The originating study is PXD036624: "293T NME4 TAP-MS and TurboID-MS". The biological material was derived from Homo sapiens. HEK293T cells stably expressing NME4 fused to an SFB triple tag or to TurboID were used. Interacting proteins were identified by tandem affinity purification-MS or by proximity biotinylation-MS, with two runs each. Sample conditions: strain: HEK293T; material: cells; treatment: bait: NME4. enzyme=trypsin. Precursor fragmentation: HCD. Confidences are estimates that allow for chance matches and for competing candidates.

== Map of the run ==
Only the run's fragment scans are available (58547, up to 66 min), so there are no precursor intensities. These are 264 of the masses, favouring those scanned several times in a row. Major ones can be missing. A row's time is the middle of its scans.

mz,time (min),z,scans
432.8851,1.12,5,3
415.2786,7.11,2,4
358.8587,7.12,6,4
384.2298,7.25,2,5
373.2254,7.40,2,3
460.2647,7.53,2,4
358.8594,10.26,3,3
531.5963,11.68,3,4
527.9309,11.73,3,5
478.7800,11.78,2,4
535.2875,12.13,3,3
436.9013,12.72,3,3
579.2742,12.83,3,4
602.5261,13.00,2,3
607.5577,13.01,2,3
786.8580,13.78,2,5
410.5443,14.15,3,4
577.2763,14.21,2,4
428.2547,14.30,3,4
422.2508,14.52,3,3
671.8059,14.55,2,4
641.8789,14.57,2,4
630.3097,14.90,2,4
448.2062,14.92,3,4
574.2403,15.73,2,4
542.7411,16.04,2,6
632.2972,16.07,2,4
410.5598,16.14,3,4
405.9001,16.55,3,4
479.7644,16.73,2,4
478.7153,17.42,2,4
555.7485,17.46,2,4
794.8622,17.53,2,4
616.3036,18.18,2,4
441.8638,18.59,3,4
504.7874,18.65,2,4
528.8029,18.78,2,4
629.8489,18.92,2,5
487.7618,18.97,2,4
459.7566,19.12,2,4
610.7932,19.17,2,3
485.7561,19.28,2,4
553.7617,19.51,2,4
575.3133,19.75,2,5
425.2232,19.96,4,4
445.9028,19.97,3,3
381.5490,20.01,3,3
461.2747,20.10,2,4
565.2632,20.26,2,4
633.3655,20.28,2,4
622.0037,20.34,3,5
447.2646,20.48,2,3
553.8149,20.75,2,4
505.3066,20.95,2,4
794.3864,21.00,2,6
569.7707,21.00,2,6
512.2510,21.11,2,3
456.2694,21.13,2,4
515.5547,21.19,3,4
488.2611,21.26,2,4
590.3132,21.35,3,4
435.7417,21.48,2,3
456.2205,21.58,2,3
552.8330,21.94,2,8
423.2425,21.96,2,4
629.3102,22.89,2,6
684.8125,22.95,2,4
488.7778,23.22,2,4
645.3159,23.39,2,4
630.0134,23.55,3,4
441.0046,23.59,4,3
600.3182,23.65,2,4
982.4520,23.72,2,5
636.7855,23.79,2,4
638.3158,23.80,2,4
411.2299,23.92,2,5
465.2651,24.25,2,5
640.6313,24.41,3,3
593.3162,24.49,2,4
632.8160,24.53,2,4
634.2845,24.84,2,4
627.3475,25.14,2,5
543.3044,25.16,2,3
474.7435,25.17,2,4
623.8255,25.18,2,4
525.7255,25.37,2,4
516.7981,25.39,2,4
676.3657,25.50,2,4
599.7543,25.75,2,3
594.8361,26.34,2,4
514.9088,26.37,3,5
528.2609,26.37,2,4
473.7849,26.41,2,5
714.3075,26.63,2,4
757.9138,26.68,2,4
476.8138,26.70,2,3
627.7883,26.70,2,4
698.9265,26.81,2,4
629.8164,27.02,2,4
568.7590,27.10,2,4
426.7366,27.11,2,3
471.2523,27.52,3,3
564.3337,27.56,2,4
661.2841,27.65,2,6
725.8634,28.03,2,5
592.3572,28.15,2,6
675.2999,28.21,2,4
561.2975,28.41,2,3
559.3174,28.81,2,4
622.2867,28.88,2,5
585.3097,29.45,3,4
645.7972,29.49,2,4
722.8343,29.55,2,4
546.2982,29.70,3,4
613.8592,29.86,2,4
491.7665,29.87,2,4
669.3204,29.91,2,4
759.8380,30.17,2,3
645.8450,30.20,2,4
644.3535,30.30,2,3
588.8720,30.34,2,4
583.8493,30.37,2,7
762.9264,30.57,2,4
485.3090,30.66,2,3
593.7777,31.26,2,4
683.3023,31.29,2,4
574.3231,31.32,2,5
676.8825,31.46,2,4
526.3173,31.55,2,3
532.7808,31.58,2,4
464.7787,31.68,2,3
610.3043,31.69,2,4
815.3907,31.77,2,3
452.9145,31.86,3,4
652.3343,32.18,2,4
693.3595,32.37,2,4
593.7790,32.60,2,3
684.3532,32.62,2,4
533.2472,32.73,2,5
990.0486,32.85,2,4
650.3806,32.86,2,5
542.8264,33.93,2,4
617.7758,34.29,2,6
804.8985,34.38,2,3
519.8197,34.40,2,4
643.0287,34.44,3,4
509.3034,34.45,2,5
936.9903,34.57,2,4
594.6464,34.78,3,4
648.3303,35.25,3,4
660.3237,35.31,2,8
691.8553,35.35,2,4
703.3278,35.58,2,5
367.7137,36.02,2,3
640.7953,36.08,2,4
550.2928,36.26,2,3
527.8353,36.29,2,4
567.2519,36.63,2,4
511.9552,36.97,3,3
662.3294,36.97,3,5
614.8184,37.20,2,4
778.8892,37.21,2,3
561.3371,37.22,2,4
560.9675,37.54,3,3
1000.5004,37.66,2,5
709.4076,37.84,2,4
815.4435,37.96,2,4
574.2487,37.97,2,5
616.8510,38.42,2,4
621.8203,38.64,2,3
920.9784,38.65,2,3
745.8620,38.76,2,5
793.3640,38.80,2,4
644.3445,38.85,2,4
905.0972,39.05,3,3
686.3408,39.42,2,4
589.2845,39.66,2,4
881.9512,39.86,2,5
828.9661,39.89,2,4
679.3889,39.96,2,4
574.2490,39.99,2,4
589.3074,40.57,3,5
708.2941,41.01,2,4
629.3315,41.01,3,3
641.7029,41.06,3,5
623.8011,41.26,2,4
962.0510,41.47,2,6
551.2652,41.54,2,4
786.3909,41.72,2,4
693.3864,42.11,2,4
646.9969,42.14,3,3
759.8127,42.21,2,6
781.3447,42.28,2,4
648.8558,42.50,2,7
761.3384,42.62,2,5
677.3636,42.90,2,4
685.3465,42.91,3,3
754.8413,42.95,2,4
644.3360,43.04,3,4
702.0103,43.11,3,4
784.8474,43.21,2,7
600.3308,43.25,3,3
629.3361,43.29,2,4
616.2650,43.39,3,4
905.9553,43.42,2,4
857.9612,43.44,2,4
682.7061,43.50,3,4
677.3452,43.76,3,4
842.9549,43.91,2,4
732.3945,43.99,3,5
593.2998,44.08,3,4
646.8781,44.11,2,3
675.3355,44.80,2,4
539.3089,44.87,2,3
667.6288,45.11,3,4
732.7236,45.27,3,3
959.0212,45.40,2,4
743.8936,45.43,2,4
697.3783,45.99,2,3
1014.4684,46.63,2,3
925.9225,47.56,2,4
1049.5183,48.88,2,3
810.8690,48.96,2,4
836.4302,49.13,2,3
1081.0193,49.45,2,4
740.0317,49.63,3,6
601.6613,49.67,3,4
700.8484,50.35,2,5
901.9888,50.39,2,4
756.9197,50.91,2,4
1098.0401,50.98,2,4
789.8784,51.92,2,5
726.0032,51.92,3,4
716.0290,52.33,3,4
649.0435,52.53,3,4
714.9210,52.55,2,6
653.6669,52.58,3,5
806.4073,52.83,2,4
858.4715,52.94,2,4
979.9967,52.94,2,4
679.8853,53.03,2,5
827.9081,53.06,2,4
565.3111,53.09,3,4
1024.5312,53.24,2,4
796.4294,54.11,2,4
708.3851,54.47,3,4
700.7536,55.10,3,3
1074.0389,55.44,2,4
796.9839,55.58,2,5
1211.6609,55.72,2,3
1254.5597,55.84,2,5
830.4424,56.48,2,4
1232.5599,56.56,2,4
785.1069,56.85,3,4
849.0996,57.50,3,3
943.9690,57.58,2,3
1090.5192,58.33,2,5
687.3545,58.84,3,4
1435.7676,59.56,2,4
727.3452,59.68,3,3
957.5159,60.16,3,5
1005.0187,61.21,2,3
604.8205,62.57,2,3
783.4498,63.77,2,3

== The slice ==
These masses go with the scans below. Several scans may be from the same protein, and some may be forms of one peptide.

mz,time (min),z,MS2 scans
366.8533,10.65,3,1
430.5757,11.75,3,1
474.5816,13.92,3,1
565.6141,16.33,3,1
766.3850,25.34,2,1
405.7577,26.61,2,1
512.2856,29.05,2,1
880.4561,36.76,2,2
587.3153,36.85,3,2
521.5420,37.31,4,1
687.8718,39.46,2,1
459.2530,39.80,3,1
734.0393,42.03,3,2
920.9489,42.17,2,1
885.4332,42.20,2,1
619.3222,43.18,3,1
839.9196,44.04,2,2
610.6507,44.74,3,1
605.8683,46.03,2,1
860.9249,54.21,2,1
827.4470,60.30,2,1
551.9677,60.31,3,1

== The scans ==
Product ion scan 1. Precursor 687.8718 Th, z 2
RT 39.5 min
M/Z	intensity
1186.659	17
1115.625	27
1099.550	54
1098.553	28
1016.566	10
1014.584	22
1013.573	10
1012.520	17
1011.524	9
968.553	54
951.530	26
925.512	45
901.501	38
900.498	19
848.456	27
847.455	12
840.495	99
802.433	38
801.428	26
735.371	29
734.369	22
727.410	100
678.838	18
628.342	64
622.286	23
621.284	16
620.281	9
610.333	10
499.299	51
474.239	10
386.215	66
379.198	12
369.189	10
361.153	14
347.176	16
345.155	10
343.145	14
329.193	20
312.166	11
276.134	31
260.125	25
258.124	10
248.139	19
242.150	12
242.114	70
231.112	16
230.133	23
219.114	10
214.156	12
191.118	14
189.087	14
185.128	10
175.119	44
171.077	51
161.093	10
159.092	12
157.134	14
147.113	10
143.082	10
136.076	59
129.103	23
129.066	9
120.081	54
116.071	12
Match: STAFQLVELGPGR
Chance of being right: 99%
Annotation:
175.12: y1
329.19: y3
386.22: y4
499.30: y5
628.34: y6
727.41: y7
840.50: y8
968.55: y9
1115.63: y10
1186.66: y11
189.09: b2
260.13: b3
312.17: y3-17
369.19: y4-17
610.33: y6-18
951.53: y9-17
171.08: b2-18
242.11: b3-18
161.09: a2
191.12: internal AF-28
214.16: internal QL-28
219.11: internal AF
242.15: internal QL
248.14: internal FQ-28
276.13: internal FQ
120.08: imm. F

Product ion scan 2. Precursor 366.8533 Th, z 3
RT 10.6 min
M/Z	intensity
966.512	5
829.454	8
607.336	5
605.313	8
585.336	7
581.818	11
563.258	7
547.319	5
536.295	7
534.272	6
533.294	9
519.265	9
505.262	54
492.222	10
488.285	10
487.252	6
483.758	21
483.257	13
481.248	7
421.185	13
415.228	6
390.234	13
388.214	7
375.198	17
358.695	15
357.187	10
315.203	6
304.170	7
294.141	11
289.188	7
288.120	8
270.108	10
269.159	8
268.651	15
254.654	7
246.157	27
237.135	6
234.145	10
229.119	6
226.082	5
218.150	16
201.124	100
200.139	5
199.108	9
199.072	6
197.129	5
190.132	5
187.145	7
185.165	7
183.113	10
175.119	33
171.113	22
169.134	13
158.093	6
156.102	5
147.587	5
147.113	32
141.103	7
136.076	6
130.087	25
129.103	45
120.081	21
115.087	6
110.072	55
Match: HRIEAAMDR
Chance of being right: 99%
Annotation:
175.12: y1
421.19: y3
492.22: y4
563.26: y5
481.25: y8(2+)
147.59: b2(2+)
536.30: b4
268.65: b4(2+)
607.34: b5
304.17: b5(2+)
158.09: y1-17
519.27: b4-17
110.07: imm. H

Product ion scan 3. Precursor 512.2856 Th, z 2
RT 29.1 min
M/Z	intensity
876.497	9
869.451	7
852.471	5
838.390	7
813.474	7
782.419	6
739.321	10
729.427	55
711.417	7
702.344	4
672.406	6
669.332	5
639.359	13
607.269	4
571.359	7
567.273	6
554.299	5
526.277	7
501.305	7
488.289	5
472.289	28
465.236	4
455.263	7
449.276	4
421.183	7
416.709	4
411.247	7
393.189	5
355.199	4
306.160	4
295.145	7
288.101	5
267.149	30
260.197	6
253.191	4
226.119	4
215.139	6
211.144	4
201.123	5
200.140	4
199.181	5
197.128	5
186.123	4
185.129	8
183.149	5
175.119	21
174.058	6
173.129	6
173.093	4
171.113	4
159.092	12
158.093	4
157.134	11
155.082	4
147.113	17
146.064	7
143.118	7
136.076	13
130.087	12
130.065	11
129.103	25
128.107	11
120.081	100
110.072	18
Match: FFGTVPISR
Chance of being right: 99%
Annotation:
175.12: y1
472.29: y4
571.36: y5
672.41: y6
729.43: y7
876.50: y8
295.15: b2
158.09: y1-17
455.26: y4-17
711.42: y7-18
267.15: a2
173.13: internal TV-28
183.15: internal PI-28
197.13: internal VP
201.12: internal TV
211.14: internal PI
355.20: internal GTVP
120.08: imm. F

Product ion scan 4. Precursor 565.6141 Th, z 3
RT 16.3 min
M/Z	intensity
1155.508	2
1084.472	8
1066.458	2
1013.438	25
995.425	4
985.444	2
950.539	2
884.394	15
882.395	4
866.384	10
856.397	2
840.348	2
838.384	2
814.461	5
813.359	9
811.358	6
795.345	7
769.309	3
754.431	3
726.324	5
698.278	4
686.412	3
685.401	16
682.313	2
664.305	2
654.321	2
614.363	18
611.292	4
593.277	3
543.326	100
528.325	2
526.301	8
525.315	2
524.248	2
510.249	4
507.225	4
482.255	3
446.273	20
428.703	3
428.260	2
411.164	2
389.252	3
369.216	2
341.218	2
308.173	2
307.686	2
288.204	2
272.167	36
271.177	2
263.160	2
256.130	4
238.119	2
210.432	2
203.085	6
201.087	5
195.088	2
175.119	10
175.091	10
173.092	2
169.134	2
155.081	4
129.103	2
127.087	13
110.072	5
Match: QQLLQGYDMLM(ox)NPK
Chance of being right: 40%
Alternatives: QQLLQGYDM(ox)LMNPK, probability 20%
Too few site-determining ions to place the modification firmly.
Annotation under the best match:
1084.47: y9
129.10: y1-18
1066.46: y9-18
654.32: y11-18(2+)

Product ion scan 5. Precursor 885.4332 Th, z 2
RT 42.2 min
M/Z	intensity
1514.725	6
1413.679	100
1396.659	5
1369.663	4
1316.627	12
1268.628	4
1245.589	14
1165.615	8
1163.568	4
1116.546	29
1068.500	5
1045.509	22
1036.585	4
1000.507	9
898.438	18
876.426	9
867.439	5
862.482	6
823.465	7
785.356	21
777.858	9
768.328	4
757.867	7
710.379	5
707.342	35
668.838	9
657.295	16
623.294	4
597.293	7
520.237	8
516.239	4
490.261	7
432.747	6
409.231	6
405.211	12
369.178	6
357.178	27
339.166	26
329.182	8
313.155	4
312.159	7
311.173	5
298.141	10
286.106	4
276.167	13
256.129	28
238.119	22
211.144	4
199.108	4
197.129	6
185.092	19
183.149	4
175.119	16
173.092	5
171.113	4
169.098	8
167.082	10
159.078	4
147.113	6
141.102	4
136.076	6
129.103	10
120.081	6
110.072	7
Match: PSATPAEAFIQHDETR
Chance of being right: 90%
Annotation:
175.12: y1
276.17: y2
405.21: y3
520.24: y4
657.30: y5
785.36: y6
898.44: y7
1045.51: y8
1116.55: y9
1245.59: y10
623.29: y10(2+)
1316.63: y11
1413.68: y12
707.34: y12(2+)
1514.73: y13
757.87: y13(2+)
185.09: b2
256.13: b3
357.18: b4
768.33: y6-17
1396.66: y12-17
167.08: b2-18
238.12: b3-18
339.17: b4-18
329.18: a4
876.43: prec-18(2+)
141.10: internal PA-28
159.08: internal SA
169.10: internal PA
171.11: internal TP-28
173.09: internal AT
199.11: internal TP
298.14: internal PAE
369.18: internal PAEA
110.07: imm. H
120.08: imm. F

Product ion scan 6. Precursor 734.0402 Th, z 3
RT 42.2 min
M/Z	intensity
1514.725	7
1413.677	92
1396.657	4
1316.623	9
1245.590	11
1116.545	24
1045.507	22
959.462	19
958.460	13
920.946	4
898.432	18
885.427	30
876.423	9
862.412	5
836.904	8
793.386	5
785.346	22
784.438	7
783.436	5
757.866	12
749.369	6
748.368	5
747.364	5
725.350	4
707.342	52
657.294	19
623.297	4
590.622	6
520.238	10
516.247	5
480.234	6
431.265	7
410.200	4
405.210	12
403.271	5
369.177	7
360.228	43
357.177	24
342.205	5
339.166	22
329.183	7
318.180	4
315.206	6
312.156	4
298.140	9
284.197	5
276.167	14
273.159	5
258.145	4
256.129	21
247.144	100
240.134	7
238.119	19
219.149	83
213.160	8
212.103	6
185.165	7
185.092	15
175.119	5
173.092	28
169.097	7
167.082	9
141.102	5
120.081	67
Relative to scan 5, this peptide measures about 430.25 Da heavier. Recurring here: scan 5's y9, y10, y10(2+), y11, y12, y12(2+), y13 and y13(2+).
Match: FVLAPSATPAEAFIQHDETR
Chance of being right: 99%
Annotation:
175.12: y1
276.17: y2
405.21: y3
520.24: y4
657.29: y5
898.43: y7
1045.51: y8
1116.55: y9
1245.59: y10
623.30: y10(2+)
1316.62: y11
1413.68: y12
707.34: y12(2+)
1514.73: y13
757.87: y13(2+)
793.39: y14(2+)
836.90: y15(2+)
885.43: y16(2+)
920.95: y17(2+)
247.14: b2
360.23: b3
431.27: b4
1396.66: y12-17
876.42: y16-18(2+)
219.15: a2
403.27: a4
141.10: internal AP-28
167.08: internal PS-18
169.10: internal AP
173.09: internal AT
185.09: internal PS
185.17: internal VL-28
213.16: internal VL
238.12: internal APS-18
256.13: internal APS
284.20: internal VLA
298.14: internal PAE
357.18: internal PSAT
369.18: internal PAEA
516.25: internal PAEAF
120.08: imm. F

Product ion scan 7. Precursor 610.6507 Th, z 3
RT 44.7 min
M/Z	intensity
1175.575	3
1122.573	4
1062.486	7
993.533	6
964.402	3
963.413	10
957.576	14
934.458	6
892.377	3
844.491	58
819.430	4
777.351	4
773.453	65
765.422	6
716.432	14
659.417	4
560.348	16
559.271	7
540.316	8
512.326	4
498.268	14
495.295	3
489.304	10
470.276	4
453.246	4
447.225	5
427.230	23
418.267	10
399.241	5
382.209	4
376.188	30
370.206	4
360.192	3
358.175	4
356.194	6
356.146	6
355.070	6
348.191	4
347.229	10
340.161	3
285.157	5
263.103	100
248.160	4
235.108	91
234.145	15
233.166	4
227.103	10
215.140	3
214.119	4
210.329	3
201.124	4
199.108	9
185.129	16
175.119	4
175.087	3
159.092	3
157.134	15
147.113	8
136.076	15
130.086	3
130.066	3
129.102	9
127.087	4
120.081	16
Match: IALTGGAALVADYGHDGTK
Chance of being right: 90%
Annotation:
147.11: y1
248.16: y2
777.35: y7
892.38: y8
963.41: y9
1062.49: y10
1175.58: y11
185.13: b2
129.10: y1-18
130.09: y1-17
495.30: b6-18
157.13: a2
136.08: imm. Y
Probably mixed in: DFLAGGVAAAISK [z=2] - y2 234.15, b2 263.10, y3 347.23, b3 376.19, y4 418.27, b4 447.23, y5 489.30, y8 716.43, y9 773.45, y10 844.49, y11 957.58

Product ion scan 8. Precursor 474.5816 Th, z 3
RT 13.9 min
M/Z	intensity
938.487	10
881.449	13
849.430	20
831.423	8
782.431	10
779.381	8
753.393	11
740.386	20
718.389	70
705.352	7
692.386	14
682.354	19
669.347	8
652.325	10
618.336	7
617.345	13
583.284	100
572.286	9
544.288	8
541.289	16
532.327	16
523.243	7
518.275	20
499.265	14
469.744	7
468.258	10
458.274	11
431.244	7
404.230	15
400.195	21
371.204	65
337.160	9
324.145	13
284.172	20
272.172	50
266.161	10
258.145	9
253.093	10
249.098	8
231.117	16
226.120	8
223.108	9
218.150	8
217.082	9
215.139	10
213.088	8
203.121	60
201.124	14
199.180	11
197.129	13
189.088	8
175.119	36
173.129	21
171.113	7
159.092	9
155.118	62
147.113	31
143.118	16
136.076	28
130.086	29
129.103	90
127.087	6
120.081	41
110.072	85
Match: RVDPDVAQHWAK
Chance of being right: 99%
Annotation:
147.11: y1
218.15: y2
404.23: y3
541.29: y4
669.35: y5
740.39: y6
371.20: b3
468.26: b4
583.28: b5
682.35: b6
753.39: b7
881.45: b8
129.10: y1-18
130.09: y1-17
201.12: y2-17
652.33: y5-17
120.08: b2-17(2+)
226.12: b4-17(2+)
337.16: internal AQH
523.24: internal AQHW
110.07: imm. H
159.09: imm. W
Probably mixed in: VMTVSFHK [z=2] - b2 231.12, y2 284.17, y3 431.24, y4 518.28, y5 617.35, y6 718.39, y7 849.43

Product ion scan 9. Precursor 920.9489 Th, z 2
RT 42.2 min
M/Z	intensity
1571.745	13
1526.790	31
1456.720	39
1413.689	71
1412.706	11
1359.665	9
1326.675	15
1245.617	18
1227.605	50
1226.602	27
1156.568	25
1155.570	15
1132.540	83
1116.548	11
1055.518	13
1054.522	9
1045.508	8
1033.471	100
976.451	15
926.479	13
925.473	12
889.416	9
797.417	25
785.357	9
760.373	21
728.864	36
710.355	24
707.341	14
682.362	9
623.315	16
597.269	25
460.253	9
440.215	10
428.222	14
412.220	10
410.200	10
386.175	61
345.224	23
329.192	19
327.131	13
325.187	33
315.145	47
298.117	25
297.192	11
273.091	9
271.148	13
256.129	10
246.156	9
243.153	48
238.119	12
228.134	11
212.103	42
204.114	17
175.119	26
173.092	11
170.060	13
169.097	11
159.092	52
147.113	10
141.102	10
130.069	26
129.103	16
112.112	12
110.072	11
Relative to scan 5, the neutral mass is about 71.03 Da heavier. The peaks in common include scan 5's y1, y6, y8, y9, y12 and y12(2+). Shifted by that mass: that scan's b2 to 256.13 (b3 here).
Match: APSATPAEAFIQHDETR
Chance of being right: 85%
Annotation:
175.12: y1
785.36: y6
1045.51: y8
1116.55: y9
1413.69: y12
707.34: y12(2+)
169.10: b2
256.13: b3
238.12: b3-18
410.20: b5-18
141.10: a2
228.13: a3
110.07: imm. H

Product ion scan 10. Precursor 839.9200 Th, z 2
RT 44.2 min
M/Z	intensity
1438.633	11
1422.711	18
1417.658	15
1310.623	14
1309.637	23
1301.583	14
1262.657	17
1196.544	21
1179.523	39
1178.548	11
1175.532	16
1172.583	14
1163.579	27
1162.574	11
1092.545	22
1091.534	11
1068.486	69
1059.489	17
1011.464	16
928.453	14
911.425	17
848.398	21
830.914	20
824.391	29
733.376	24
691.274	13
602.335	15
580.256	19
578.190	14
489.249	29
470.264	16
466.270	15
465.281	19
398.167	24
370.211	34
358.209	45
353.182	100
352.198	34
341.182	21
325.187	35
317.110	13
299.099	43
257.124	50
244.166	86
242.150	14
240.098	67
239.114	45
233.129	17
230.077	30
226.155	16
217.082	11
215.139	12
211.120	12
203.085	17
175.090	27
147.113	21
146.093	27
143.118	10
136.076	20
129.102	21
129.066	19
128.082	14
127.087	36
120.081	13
Match: QQLLQGYDMLMNPK
Chance of being right: 99%
Annotation:
147.11: y1
244.17: y2
358.21: y3
489.25: y4
602.34: y5
733.38: y6
848.40: y7
1011.46: y8
1068.49: y9
1196.54: y10
1309.64: y11
1422.71: y12
257.12: b2
370.21: b3
129.10: y1-18
226.16: y2-18
341.18: y3-17
1179.52: y10-17
239.11: b2-18
240.10: b2-17
352.20: b3-18
353.18: b3-17
465.28: b4-18
466.27: b4-17
928.45: b8-18
1059.49: b9-18
1172.58: b10-18
1417.66: b12-18
830.91: prec-18(2+)
242.15: internal QL
136.08: imm. Y
Probably mixed in: AMTDTFTLQAHDQFSPFSSSSGR [z=3] - b2 203.09, y8 824.39, y9 911.43, y12 1301.58, y13 1438.63

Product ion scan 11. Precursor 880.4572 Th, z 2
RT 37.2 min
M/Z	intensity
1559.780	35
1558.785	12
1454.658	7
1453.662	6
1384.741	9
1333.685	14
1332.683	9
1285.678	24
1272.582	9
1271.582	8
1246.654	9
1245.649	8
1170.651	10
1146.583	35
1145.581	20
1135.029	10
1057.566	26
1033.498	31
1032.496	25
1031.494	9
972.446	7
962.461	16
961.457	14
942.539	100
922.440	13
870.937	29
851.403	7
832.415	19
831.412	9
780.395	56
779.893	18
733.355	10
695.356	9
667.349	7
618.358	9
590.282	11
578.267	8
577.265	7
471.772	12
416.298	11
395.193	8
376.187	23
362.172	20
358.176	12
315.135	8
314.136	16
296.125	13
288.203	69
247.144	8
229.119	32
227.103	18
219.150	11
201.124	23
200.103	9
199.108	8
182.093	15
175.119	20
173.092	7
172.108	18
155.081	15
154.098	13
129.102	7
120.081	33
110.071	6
Match: EVFVDIDPQVSDKLR
Chance of being right: 90%
Annotation:
175.12: y1
288.20: y2
416.30: y3
618.36: y5
942.54: y8
471.77: y8(2+)
1057.57: y9
1170.65: y10
1285.68: y11
1384.74: y12
229.12: b2
376.19: b3
590.28: b5
358.18: b3-18
201.12: a2
362.17: internal FVD
120.08: imm. F

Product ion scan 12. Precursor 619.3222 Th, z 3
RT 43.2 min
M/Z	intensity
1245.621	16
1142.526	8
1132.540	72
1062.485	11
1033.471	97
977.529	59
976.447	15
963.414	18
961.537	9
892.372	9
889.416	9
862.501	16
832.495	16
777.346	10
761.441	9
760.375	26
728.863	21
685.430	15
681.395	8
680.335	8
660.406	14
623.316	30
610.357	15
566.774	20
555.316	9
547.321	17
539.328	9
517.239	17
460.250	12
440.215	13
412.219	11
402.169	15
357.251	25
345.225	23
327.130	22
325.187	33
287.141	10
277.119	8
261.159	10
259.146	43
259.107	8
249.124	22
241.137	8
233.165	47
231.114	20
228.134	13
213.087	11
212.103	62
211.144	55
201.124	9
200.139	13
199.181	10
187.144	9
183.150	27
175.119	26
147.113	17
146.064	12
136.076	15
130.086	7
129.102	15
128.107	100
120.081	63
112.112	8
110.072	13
Compared with scan 7, this peptide measures about 26.01 Da heavier. Recurring here: that scan's y1, y7, y8, y9 and y10. Moved by the same mass: that scan's b2 to 211.14.
Match: (+26)-IALTGGAALVADYGHDGTK
Chance of being right: 75%
Annotation:
147.11: y1
777.35: y7
892.37: y8
963.41: y9
1062.49: y10
211.14: b2
610.36: b7
681.40: b8
129.10: y1-18
130.09: y1-17
112.11: a1
183.15: a2
110.07: imm. H
136.08: imm. Y

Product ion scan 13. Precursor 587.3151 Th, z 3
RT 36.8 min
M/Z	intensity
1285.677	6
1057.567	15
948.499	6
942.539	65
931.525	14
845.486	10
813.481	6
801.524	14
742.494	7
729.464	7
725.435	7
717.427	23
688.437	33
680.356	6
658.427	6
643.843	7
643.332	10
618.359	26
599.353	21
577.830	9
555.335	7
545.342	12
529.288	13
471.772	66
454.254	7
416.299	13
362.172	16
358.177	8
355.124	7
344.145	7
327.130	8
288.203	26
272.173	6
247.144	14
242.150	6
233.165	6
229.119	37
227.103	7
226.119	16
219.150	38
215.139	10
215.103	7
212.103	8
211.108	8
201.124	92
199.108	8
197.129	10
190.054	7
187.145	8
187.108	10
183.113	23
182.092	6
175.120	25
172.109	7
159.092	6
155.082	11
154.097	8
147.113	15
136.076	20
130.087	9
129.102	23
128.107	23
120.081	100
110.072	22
The same neutral mass as scan 11, at another charge and at about the same time. Shared peaks include scan 11's y1, y2, y3, y5, y8, y8(2+), y9 and y11.
Match: EVFVDIDPQVSDKLR
Chance of being right: 99%
Annotation:
175.12: y1
288.20: y2
416.30: y3
618.36: y5
717.43: y6
845.49: y7
942.54: y8
471.77: y8(2+)
1057.57: y9
529.29: y9(2+)
1285.68: y11
229.12: b2
211.11: b2-18
358.18: b3-18
201.12: a2
187.11: internal VS
215.10: internal VD
219.15: internal VF-28
226.12: internal PQ
247.14: internal VF
344.15: internal DID
362.17: internal FVD
120.08: imm. F

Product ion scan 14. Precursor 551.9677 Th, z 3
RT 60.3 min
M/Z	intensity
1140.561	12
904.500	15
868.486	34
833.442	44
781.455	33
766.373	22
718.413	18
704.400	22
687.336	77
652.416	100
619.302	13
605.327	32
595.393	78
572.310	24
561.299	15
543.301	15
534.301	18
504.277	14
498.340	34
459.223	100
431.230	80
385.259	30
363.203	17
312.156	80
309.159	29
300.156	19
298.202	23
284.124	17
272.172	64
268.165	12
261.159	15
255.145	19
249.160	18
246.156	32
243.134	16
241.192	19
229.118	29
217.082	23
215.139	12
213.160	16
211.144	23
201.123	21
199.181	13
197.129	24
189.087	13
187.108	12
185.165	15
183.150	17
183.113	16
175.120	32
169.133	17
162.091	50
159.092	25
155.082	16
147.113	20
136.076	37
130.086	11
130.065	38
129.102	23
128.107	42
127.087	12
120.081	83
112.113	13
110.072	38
Match: (+26)-IGDFIDVSEGPLIPR
Chance of being right: 90%
Annotation:
175.12: y1
272.17: y2
385.26: y3
498.34: y4
595.39: y5
298.20: y5(2+)
652.42: y6
781.46: y7
868.49: y8
197.13: b2
312.16: b3
459.22: b4
572.31: b5
687.34: b6
255.15: y2-17
112.11: a1
169.13: a2
431.23: a4
127.09: internal GP-28
155.08: internal GP
183.15: internal PL-28
187.11: internal VS
189.09: internal SE-28
201.12: internal ID-28
211.14: internal PL
217.08: internal SE
229.12: internal ID
261.16: internal FI
268.17: internal GPL
284.12: internal EGP
120.08: imm. F

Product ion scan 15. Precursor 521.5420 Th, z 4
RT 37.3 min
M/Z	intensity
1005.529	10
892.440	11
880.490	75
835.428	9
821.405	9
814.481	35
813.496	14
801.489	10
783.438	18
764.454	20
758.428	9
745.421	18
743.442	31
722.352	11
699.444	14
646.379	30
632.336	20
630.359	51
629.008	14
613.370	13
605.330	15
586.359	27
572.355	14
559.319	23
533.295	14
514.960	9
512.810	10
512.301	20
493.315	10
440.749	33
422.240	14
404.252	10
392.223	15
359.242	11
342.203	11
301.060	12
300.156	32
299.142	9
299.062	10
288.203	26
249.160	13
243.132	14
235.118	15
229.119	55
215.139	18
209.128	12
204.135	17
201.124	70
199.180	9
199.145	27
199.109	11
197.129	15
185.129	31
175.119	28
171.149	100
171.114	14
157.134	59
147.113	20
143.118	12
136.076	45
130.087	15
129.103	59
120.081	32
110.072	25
Match: VVALESDKTFIPHLESLGK
Chance of being right: 99%
Annotation:
147.11: y1
204.14: y2
404.25: y4
533.30: y5
646.38: y6
783.44: y7
392.22: y7(2+)
880.49: y8
440.75: y8(2+)
605.33: y16(3+)
629.01: y17(3+)
199.15: b2
129.10: y1-18
130.09: y1-17
171.15: a2
110.07: imm. H
120.08: imm. F

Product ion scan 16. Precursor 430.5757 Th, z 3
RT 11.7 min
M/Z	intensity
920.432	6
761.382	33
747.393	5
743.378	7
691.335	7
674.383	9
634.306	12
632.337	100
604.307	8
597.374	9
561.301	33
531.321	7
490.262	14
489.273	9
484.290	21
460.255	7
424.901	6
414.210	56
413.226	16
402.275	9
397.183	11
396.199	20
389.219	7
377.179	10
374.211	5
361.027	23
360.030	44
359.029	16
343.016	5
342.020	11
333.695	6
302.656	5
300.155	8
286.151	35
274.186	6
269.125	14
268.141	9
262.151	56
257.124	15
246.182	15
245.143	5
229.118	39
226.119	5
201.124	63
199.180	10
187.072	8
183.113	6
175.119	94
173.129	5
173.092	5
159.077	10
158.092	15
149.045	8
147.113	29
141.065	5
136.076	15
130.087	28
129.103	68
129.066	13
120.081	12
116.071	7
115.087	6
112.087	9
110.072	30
Match: KLKEEMEGVVK
Chance of being right: 90%
Annotation:
147.11: y1
246.18: y2
173.13: y3(2+)
402.28: y4
531.32: y5
396.20: y7(2+)
920.43: y8
129.10: y1-18
130.09: y1-17
424.90: prec-17(3+)
Probably mixed in: VEAALDSR [z=2] - y1 175.12, b2 229.12, y2 262.15, b3 300.16, y3 377.18, y4 490.26, y5 561.30, y6 632.34, y7 761.38

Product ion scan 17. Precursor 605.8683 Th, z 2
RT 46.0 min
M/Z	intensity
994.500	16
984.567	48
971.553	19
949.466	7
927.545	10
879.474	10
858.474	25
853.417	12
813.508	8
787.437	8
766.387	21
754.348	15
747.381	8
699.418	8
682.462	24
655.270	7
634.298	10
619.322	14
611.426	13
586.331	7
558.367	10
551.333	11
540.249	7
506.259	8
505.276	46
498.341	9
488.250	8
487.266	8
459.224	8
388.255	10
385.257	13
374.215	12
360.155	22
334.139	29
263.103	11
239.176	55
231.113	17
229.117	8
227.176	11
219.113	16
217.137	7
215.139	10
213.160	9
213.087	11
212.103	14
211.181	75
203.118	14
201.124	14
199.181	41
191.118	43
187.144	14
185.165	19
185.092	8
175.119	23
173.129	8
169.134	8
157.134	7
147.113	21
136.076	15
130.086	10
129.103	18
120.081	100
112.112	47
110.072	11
Match: LIGNMALLPIR
Chance of being right: 90%
Annotation:
175.12: y1
385.26: y3
498.34: y4
611.43: y5
682.46: y6
813.51: y7
927.55: y8
984.57: y9
227.18: b2
199.18: a2
Probably mixed in: AFDLFNPNFK [z=2] - y1 147.11, b2 219.11, b3 334.14, y4 505.28, y5 619.32, y6 766.39, y7 879.47, y8 994.50

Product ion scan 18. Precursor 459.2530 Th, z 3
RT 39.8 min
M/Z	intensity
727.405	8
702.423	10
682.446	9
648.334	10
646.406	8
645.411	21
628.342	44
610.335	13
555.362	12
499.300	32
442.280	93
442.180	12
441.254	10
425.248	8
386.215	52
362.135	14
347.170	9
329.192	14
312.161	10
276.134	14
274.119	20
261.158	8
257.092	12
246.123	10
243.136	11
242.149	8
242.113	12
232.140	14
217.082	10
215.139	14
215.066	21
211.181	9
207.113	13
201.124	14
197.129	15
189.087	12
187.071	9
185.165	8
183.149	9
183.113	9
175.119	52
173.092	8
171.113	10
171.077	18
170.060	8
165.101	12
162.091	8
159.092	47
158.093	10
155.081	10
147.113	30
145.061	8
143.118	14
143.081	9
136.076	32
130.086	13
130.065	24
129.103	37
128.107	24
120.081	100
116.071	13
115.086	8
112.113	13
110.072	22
Match: STAFQLVELGPGR selected as M+1
Chance of being right: 99%
Annotation:
175.12: y1
232.14: y2
329.19: y3
165.10: y3(2+)
386.22: y4
499.30: y5
628.34: y6
727.41: y7
189.09: b2
648.33: b6
158.09: y1-17
610.34: y6-18
171.08: b2-18
242.11: b3-18
347.17: internal AFQ
120.08: imm. F

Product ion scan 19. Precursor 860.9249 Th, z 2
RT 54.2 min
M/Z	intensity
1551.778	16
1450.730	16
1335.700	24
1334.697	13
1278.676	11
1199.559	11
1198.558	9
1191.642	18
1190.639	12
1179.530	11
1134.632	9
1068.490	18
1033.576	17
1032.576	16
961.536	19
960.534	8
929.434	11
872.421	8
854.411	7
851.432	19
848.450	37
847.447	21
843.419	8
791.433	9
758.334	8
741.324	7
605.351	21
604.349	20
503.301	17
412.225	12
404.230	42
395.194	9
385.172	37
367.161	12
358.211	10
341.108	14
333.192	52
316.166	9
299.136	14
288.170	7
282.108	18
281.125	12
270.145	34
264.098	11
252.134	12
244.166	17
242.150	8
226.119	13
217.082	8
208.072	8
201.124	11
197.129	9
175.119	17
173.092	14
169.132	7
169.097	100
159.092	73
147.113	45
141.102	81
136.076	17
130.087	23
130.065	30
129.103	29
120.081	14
Match: (ac)-QQLLQGYDMLMNPK
Chance of being right: 40%
Annotation:
147.11: y1
244.17: y2
358.21: y3
1068.49: y9
299.14: b2
412.23: b3
129.10: y1-18
130.09: y1-17
1179.53: y10-17
281.13: b2-18
282.11: b2-17
395.19: b3-17
136.08: imm. Y

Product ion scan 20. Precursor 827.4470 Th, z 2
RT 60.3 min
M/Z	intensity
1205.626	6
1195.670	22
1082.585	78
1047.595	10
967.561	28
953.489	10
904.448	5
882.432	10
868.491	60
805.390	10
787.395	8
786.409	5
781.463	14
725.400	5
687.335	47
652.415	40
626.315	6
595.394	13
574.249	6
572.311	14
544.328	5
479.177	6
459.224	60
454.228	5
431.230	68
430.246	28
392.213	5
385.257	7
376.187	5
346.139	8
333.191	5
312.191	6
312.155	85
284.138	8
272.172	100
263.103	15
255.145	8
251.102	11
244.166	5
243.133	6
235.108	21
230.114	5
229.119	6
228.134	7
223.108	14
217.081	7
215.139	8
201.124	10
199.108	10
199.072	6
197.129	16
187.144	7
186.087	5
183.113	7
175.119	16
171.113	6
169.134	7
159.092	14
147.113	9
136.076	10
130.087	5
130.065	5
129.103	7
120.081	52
Same neutral mass as scan 14, at another charge and at about the same time. Shared peaks include that scan's b6, y1, y2, y3, y5, y6, y7 and y8.
Match: (+26)-IGDFIDVSEGPLIPR
Chance of being right: 90%
Annotation:
175.12: y1
272.17: y2
385.26: y3
595.39: y5
652.42: y6
781.46: y7
868.49: y8
967.56: y9
1082.59: y10
1195.67: y11
197.13: b2
312.16: b3
459.22: b4
572.31: b5
687.34: b6
786.41: b7
255.15: y2-17
169.13: a2
431.23: a4
199.07: internal SE-18
201.12: internal ID-28
217.08: internal SE
229.12: internal ID
235.11: internal DF-28
263.10: internal DF
376.19: internal DFI
120.08: imm. F

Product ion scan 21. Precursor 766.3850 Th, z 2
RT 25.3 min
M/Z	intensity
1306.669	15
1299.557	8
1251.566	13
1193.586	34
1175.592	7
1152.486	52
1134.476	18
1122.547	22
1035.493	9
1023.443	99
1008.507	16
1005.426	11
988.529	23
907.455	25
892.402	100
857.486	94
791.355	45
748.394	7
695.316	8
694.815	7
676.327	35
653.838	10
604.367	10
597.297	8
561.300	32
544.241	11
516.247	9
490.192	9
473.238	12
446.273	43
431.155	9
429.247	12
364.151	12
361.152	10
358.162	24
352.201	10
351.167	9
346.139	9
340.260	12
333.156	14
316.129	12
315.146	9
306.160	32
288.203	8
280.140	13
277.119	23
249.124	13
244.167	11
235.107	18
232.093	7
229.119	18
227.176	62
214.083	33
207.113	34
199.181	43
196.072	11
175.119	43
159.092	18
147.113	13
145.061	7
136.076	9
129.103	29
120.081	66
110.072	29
Match: LDEWMPTKENLR
Chance of being right: 99%
Annotation:
175.12: y1
288.20: y2
857.49: y7
429.25: y7(2+)
988.53: y8
229.12: b2
358.16: b3
544.24: b4
516.25: a4
159.09: imm. W
Probably mixed in: GSSFEMTDDDSAIR [z=2] - b2 145.06, b3 232.09, y4 446.27, y5 561.30, y6 676.33, y7 791.36, y8 892.40, y9 1023.44, y10 1152.49, y11 1299.56

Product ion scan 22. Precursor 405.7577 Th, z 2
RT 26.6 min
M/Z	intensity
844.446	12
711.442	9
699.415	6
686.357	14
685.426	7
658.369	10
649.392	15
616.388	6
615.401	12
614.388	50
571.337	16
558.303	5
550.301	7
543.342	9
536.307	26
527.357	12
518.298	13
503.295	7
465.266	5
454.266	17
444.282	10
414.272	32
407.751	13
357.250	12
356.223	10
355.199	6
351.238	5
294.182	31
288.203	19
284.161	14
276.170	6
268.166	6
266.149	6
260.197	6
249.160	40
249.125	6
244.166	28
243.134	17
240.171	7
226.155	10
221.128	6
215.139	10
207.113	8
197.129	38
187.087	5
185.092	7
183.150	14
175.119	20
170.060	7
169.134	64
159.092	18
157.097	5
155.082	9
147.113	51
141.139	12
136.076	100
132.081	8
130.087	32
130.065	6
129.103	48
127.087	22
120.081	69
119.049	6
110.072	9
Match: (+26)-VASLGPIK
Chance of being right: 80%
Annotation:
147.11: y1
260.20: y2
357.25: y3
414.27: y4
527.36: y5
614.39: y6
685.43: y7
197.13: b2
284.16: b3
454.27: b5
129.10: y1-18
130.09: y1-17
266.15: b3-18
169.13: a2
268.17: internal LGP
355.20: internal SLGP

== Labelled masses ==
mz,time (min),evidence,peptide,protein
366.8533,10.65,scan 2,HRIEAAMDR,AFDN
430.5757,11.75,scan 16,KLKEEMEGVVK,TBK1
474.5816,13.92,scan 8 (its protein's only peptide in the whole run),RVDPDVAQHWAK,NKIRAS2 (rests on one peptide)
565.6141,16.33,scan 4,QQLLQGYDMLM(ox)NPK (only a guess),"NDUFAF7, if the peptide is right"
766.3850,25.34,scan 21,LDEWMPTKENLR,MRPL39
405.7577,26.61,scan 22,(+26)-VASLGPIK (uncertain),"NDUFAF7, if the peptide is right"
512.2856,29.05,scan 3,FFGTVPISR,OXSM
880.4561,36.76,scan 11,EVFVDIDPQVSDKLR,NDUFAF7
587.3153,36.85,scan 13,EVFVDIDPQVSDKLR,NDUFAF7
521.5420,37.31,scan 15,VVALESDKTFIPHLESLGK,TFB2M
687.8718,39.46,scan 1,STAFQLVELGPGR,NDUFAF7
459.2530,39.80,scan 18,STAFQLVELGPGR selected as M+1,NDUFAF7
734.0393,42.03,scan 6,FVLAPSATPAEAFIQHDETR,NDUFAF7
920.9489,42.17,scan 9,APSATPAEAFIQHDETR,NDUFAF7
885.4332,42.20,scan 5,PSATPAEAFIQHDETR,NDUFAF7
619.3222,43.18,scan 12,(+26)-IALTGGAALVADYGHDGTK (uncertain),"NDUFAF7, if the peptide is right"
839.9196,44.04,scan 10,QQLLQGYDMLMNPK,NDUFAF7
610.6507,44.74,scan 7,IALTGGAALVADYGHDGTK,NDUFAF7
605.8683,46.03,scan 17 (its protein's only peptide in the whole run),LIGNMALLPIR,ARPC3 (rests on one peptide)
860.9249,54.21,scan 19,(ac)-QQLLQGYDMLMNPK (only a guess),"NDUFAF7, if the peptide is right"
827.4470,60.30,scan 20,(+26)-IGDFIDVSEGPLIPR,MRPL39
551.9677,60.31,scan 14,(+26)-IGDFIDVSEGPLIPR,MRPL39

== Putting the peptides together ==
- Scans 1, 5, 6, 7, 9, 10, 11, 13 and 18: 7 peptides of Protein arginine methyltransferase NDUFAF7, mitochondrial (NDUFAF7, Q7L592). These scans cover residues 115-127, 235-269, 289-307 and 383-396 of its 441 residues. Scans 4, 12, 19 and 22 may belong here too.
- Scans 14, 20 and 21: 2 peptides of Large ribosomal subunit protein mL39 (MRPL39, Q9NYK5). These scans cover residues 189-200 and 257-271 of its 338 residues.